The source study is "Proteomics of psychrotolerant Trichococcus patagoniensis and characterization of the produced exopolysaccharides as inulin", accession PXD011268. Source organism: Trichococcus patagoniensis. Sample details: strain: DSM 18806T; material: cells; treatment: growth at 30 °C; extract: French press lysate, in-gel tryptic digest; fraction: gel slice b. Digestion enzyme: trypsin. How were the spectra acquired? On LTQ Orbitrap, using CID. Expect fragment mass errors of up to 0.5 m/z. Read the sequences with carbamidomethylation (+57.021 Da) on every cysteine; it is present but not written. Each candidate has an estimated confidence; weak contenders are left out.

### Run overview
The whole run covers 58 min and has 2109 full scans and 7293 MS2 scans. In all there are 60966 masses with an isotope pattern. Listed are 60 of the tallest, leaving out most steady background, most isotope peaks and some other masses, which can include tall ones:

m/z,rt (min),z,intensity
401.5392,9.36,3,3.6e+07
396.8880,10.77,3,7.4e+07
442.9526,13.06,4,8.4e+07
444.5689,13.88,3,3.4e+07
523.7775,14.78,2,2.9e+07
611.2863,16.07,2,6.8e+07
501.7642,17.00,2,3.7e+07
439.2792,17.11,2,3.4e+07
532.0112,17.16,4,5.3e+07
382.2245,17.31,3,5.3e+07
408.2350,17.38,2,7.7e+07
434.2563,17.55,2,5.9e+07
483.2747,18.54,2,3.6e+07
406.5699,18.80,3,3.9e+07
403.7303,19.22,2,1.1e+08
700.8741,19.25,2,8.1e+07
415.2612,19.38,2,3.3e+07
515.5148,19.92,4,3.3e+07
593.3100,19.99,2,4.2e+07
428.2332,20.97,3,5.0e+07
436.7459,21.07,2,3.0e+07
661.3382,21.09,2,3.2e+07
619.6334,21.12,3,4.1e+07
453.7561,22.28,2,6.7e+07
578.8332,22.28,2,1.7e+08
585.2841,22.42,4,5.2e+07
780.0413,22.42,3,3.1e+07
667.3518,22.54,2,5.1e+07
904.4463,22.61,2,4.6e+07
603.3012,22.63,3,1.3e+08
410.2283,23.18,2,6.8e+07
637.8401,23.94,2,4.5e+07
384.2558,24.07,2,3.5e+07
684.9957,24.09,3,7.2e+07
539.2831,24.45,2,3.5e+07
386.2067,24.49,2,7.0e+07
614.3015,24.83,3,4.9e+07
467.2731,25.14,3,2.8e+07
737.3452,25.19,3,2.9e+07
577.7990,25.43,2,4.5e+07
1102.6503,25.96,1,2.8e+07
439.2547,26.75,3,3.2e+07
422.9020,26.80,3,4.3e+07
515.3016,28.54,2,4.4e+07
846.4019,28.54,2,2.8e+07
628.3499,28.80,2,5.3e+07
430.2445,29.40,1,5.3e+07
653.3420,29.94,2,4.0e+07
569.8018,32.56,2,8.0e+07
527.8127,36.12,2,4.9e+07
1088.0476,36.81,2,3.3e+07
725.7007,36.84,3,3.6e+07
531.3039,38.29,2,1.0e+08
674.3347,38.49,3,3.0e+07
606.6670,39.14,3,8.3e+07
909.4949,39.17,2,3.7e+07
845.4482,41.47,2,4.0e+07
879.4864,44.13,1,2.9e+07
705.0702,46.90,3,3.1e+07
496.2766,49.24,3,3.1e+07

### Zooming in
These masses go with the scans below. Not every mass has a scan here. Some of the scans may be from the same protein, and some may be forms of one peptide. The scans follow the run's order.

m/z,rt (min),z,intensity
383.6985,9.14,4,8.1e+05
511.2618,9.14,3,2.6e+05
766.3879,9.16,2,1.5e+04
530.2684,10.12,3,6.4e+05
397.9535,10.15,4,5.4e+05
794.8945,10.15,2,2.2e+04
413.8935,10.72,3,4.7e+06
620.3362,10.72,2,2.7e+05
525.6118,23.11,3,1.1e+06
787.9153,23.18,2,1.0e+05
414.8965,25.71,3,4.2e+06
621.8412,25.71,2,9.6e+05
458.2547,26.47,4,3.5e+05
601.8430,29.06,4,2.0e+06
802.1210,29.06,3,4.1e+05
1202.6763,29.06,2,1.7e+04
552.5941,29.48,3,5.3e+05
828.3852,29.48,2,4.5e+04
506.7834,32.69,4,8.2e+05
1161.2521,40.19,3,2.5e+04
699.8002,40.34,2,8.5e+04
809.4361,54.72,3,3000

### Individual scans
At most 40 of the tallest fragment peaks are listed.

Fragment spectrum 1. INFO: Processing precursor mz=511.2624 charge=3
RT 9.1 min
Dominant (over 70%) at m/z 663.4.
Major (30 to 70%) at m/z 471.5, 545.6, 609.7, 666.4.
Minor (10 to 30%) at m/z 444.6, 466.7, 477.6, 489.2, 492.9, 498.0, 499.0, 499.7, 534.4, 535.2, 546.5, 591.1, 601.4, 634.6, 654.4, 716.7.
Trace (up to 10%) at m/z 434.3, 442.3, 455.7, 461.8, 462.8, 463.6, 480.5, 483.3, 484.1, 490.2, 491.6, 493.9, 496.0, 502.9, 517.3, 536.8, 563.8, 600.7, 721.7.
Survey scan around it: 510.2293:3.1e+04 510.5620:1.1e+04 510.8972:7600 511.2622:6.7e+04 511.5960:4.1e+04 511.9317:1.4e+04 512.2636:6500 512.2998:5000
Annotation:
466.7 y9++
517.3 y10++ +T
545.6 y11++ +G
609.7 y12++ +Q
666.4 y13++ +I
716.7 y14++ +T
499.0 b5
498.0 b11++
Sequence: VTIQGTGGHGSQPHR
Confidence: high
Other candidates: n/a
From: Amidohydrolase (C8U37_10158, A0A2T5IQY2)

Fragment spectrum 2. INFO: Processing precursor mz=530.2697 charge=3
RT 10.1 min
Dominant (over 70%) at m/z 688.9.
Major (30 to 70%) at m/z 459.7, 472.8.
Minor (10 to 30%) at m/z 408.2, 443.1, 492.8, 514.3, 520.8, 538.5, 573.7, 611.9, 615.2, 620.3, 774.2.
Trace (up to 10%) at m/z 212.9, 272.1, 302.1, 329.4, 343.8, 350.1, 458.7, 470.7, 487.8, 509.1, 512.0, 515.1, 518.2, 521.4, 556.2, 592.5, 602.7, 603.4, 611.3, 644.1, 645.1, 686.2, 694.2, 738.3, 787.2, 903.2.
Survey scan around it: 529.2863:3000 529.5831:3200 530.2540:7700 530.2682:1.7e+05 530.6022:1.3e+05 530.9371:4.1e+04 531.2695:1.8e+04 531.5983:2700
Annotation:
443.1 y5
514.3 y6 +A
645.1 y7 +M
774.2 y8 +E
903.2 y9 +E
487.8 y10++ +A
556.2 y11++ +H
620.3 y12++ +Q
688.9 y13++ +H
459.7 y13+++
738.3 y14++ +V
492.8 y14+++
350.1 b3 +IVH
615.2 b5 +QH
686.2 b6 +A
408.2 b7++ +E
472.8 b8++ +E
538.5 b9++ +M
573.7 b10++ +A
611.3 y12-H2O++
Sequence: IVHQHAEEMAPAGAK
Confidence: high
Other candidates: n/a
From: Amidohydrolase (C8U37_10158, A0A2T5IQY2)

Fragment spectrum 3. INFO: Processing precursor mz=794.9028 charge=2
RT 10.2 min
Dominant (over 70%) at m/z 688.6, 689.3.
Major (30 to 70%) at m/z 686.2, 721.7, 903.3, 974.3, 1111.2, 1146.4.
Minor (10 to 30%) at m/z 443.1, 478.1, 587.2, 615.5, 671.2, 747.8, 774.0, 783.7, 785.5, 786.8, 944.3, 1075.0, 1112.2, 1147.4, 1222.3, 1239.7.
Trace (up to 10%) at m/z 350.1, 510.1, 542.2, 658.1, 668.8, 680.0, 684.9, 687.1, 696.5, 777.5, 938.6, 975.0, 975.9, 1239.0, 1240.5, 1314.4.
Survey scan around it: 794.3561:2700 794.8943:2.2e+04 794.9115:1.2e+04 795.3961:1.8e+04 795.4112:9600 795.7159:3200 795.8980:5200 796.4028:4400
The same neutral mass as scan 2, at another charge and at about the same time. The peaks in common include that scan's b3, b6, y5, y9 and y13++.
Annotation:
443.1 y5
903.3 y9
974.3 y10 +A
1111.2 y11 +H
688.6 y13++ +HQ
350.1 b3 +IVH
478.1 b4 +Q
686.2 b6 +HA
944.3 b8 +EE
1146.4 b10 +MA
1314.4 b12 +PA
721.7 b14++ +GA
1222.3 y12-NH3
587.2 a5
687.1 b6 isotope
1112.2 y11 isotope
1147.4 b10 isotope
Sequence: IVHQHAEEMAPAGAK
Confidence: high
Other candidates: n/a
From: Amidohydrolase (C8U37_10158, A0A2T5IQY2)

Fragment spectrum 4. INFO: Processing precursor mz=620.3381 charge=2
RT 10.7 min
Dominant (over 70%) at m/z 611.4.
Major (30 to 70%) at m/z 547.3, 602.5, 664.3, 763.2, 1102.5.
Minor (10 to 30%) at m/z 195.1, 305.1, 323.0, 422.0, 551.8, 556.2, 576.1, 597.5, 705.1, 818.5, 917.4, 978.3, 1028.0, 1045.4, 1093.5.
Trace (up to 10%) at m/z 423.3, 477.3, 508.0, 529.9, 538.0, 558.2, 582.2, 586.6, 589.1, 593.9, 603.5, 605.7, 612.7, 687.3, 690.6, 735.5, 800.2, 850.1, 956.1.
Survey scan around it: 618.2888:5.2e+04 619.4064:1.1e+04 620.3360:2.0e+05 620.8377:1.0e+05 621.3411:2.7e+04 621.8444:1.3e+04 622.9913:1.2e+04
Annotation:
477.3 y4
576.1 y5 +V
705.1 y6 +E
818.5 y7 +L
917.4 y8 +V
1045.4 y9 +Q
1102.5 y10 +G
551.8 y10++
195.1 b2 +HG
323.0 b3 +Q
422.0 b4 +V
664.3 b6 +LE
763.2 b7 +V
850.1 b8 +S
978.3 b9 +K
1093.5 b10 +D
547.3 b10++
558.2 y5-H2O
687.3 y6-H2O
800.2 y7-H2O
305.1 b3-H2O
611.4 precursor-H2O++
Sequence: HGQVLEVSKDK
Confidence: high
Other candidates: n/a
From: V-type ATP synthase beta chain (atpB, A0A2T5IRH0)

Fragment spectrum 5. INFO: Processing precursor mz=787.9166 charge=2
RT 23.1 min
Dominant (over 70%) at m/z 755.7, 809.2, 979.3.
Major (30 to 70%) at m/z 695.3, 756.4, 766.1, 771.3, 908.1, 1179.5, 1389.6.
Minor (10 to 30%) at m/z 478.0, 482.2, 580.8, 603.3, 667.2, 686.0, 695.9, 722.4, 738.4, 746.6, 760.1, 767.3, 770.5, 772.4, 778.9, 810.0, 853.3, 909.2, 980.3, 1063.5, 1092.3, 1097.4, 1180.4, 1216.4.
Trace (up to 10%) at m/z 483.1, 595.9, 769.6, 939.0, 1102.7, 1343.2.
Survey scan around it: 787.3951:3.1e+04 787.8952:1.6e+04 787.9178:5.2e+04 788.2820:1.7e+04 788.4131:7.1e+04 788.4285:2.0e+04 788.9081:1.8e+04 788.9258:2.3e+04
Annotation:
478.0 y4
722.4 y6 +ED
809.2 y7 +S
908.1 y8 +V
979.3 y9 +A
1092.3 y10 +I
1179.5 y11 +S
1389.6 y13 +PL
695.3 y13++
667.2 b7
766.1 b8 +V
853.3 b9 +S
1097.4 b11 +ED
778.9 precursor-H2O++
767.3 b8 isotope
810.0 y7 isotope
909.2 y8 isotope
980.3 y9 isotope
1180.4 y11 isotope
Sequence: GKPLSIAVSEDM[Oxidation]VGR
Confidence: high
Other candidates: n/a
From: V-type ATP synthase beta chain (atpB, A0A2T5IRH0)

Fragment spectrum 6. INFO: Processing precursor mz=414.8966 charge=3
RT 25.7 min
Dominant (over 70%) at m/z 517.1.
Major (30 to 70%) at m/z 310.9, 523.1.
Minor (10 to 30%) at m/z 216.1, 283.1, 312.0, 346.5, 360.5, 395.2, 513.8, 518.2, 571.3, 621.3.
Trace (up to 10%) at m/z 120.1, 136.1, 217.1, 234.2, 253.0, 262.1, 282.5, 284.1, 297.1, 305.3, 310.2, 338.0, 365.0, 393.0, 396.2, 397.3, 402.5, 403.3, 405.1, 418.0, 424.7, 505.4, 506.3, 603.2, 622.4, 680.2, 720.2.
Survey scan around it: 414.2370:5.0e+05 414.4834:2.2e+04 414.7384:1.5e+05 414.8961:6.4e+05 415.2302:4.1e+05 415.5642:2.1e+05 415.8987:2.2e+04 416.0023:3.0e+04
Annotation:
395.2 y3 +FTK
523.1 y4 +Q
262.1 y4++
513.8 y8++
571.3 y9++ +D
621.3 b5
310.9 b5++
360.5 b6++ +V
424.7 b7++ +Q
120.1 F immonium
136.1 Y immonium
396.2 y3 isotope
Sequence: TDKLYVQFTK
Confidence: high
Other candidates: n/a
From: V-type ATP synthase beta chain (atpB, A0A2T5IRH0)

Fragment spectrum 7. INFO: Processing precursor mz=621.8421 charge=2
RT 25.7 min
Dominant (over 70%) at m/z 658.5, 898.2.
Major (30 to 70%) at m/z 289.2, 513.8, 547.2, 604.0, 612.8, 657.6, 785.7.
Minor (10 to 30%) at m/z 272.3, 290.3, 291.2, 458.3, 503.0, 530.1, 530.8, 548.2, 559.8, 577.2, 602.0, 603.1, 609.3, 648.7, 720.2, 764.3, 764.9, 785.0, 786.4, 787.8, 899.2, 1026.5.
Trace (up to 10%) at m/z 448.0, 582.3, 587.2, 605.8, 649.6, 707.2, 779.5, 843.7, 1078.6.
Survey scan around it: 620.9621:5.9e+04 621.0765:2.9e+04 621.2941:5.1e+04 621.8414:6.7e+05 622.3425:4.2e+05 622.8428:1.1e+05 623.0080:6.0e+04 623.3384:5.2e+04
Annotation:
785.0 y6
898.2 y7 +L
1026.5 y8 +K
513.8 y8++
458.3 b4
720.2 b6 +YV
603.1 b5-H2O
612.8 precursor-H2O++
899.2 y7 isotope
Sequence: TDKLYVQFTK
Confidence: fairly high
Other candidates: n/a
From: V-type ATP synthase beta chain (atpB, A0A2T5IRH0)

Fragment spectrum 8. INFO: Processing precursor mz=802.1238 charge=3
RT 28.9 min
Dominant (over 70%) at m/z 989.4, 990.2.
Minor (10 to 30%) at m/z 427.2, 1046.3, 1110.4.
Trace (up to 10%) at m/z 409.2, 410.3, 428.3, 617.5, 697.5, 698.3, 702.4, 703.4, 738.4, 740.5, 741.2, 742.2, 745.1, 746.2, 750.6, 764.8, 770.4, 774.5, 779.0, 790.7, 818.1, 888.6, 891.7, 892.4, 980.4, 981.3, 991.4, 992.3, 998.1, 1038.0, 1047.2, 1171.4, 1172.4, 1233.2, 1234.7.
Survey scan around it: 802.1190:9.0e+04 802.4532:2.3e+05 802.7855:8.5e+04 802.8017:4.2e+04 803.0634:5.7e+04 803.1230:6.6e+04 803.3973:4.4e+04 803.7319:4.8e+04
Annotation:
617.5 y11++
818.1 y16++
891.7 y17++ +F
989.4 y19++ +PV
1046.3 y20++ +L
1110.4 y21++ +K
740.5 y21+++
427.2 b4
703.4 b14++
888.6 b17++ +KEL
980.4 y19-H2O++
409.2 b4-H2O
410.3 b4-H2O isotope
428.3 b4 isotope
Sequence: GQKLPVFSGSGLPHKELAAQIAR
Confidence: high
Other candidates: n/a
From: V-type ATP synthase beta chain (atpB, A0A2T5IRH0)

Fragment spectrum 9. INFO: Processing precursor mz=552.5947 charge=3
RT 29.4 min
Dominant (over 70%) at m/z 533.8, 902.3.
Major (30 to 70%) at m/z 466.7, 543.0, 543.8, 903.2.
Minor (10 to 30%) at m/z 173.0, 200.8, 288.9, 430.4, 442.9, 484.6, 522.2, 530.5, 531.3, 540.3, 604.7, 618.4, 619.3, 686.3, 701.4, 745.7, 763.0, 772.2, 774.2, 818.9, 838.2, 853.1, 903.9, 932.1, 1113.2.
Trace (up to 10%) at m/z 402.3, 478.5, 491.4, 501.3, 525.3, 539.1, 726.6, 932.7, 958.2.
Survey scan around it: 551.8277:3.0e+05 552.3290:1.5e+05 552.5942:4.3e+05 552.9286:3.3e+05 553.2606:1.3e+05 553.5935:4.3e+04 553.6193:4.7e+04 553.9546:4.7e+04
Annotation:
430.4 y4
772.2 y13++
402.3 b7++
466.7 b8++ +E
540.3 b9++ +F
726.6 b12++ +M[Oxidation]PK
763.0 y13-H2O++
531.3 b9-H2O++
484.6 y8++ or b12+++
Sequence: IKSDMIDEFM[Oxidation]PKGE
Confidence: high
Other candidates: n/a
From: V-type ATP synthase beta chain (atpB, A0A2T5IRH0)

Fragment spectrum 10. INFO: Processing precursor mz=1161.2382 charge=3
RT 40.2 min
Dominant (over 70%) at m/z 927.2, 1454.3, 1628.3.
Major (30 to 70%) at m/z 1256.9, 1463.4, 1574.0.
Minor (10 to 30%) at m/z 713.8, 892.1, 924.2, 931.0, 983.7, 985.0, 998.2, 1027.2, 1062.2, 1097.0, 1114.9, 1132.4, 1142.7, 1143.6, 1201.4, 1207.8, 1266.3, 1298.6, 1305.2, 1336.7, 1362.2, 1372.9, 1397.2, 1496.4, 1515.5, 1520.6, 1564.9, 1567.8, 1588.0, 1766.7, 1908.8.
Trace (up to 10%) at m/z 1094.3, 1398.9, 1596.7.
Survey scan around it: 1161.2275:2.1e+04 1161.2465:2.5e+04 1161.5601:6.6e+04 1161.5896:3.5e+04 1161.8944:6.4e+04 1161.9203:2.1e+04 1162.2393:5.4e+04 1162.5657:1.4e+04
Annotation:
927.2 y17++
983.7 y18++ +I
1372.9 y26++
1062.2 b10
1515.5 b15
1114.9 b21++
1463.4 b28++
1520.6 b29++ +N
1298.6 b25-H2O++
1454.3 b28-H2O++
Sequence: VFDGM[Oxidation]GNPIDGGPEIIPEM[Oxidation]NLDVNGQAINPVAR
Confidence: low
Other candidates: n/a
From: V-type ATP synthase beta chain (atpB, A0A2T5IRH0), if the peptide is right

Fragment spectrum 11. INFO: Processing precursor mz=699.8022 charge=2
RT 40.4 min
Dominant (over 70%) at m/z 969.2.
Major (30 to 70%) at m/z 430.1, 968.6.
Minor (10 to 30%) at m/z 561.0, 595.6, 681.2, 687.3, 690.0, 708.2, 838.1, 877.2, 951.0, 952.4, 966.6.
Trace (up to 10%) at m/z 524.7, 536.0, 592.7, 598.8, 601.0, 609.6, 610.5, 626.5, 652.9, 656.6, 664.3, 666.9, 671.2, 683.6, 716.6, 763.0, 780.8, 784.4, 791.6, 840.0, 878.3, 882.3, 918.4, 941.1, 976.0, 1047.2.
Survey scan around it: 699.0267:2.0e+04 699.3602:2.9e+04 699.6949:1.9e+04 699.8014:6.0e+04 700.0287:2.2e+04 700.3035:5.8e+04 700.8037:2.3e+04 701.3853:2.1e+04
Annotation:
430.1 y4
561.0 y5 +M
708.2 y6 +F
952.4 y8 +DE
598.8 y10++ +MI
838.1 b7
969.2 b8 +M
Sequence: SDMIDEFMPKGE
Confidence: high
Other candidates: n/a
From: V-type ATP synthase beta chain (atpB, A0A2T5IRH0)

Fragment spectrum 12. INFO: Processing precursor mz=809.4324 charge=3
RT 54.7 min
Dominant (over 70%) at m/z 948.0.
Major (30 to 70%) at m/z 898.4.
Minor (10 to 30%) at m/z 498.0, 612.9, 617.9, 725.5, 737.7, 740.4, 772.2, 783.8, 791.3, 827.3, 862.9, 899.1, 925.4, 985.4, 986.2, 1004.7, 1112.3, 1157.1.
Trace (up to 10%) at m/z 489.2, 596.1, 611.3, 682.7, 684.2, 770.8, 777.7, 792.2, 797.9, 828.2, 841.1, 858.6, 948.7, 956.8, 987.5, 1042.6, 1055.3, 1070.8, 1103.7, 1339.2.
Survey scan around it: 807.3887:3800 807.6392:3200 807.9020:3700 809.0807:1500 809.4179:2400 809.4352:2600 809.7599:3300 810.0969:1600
Annotation:
740.4 y12++
827.3 y14++ +SS
862.9 y15++ +A
948.0 y17++ +VA
1055.3 y19++ +TI
772.2 b8
1103.7 y20-H2O++
783.8 b15++ or y13++
898.4 b17++ or y16++
1004.7 y18++ or b19++
Sequence: SNDTIVAASSFVM[Oxidation]NLQTIVSRR isolated at M+1
Confidence: fairly high
Other candidates: n/a
From: Amidohydrolase (C8U37_10158, A0A2T5IQY2)

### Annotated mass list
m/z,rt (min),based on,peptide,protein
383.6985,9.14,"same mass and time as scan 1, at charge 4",VTIQGTGGHGSQPHR,Amidohydrolase (A0A2T5IQY2)
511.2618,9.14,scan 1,VTIQGTGGHGSQPHR,Amidohydrolase (A0A2T5IQY2)
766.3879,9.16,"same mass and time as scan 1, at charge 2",VTIQGTGGHGSQPHR,Amidohydrolase (A0A2T5IQY2)
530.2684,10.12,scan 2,IVHQHAEEMAPAGAK,Amidohydrolase (A0A2T5IQY2)
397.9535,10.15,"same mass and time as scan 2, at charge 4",IVHQHAEEMAPAGAK,Amidohydrolase (A0A2T5IQY2)
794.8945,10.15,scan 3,IVHQHAEEMAPAGAK,Amidohydrolase (A0A2T5IQY2)
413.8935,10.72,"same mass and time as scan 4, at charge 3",HGQVLEVSKDK,atpB
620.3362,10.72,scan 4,HGQVLEVSKDK,atpB
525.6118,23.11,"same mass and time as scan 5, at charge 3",GKPLSIAVSEDM[Oxidation]VGR,atpB
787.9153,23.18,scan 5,GKPLSIAVSEDM[Oxidation]VGR,atpB
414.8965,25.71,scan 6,TDKLYVQFTK,atpB
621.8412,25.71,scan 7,TDKLYVQFTK,atpB
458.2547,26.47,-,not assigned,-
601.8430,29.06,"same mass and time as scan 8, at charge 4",GQKLPVFSGSGLPHKELAAQIAR,atpB
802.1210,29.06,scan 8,GQKLPVFSGSGLPHKELAAQIAR,atpB
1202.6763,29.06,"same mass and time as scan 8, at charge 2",GQKLPVFSGSGLPHKELAAQIAR,atpB
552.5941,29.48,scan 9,IKSDMIDEFM[Oxidation]PKGE,atpB
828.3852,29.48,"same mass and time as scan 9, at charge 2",IKSDMIDEFM[Oxidation]PKGE,atpB
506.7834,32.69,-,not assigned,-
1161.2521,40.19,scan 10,VFDGM[Oxidation]GNPIDGGPEIIPEM[Oxidation]NLDVNGQAINPVAR (uncertain),"atpB, if the peptide is right"
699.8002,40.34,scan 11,SDMIDEFMPKGE,atpB
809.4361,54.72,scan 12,SNDTIVAASSFVM[Oxidation]NLQTIVSRR isolated at M+1,Amidohydrolase (A0A2T5IQY2)

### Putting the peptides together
- Scans 1, 2, 3 and 12: 3 peptides of Amidohydrolase (C8U37_10158, A0A2T5IQY2). These scans cover residues 155-169 and 213-249 of its 417 residues.
- Scans 4, 5, 6, 7, 8, 9 and 11: 6 peptides of V-type ATP synthase beta chain (atpB, A0A2T5IRH0). These scans cover residues 41-51, 74-88, 144-166, 397-406 and 445-458 of its 458 residues. Scan 10 may belong here too.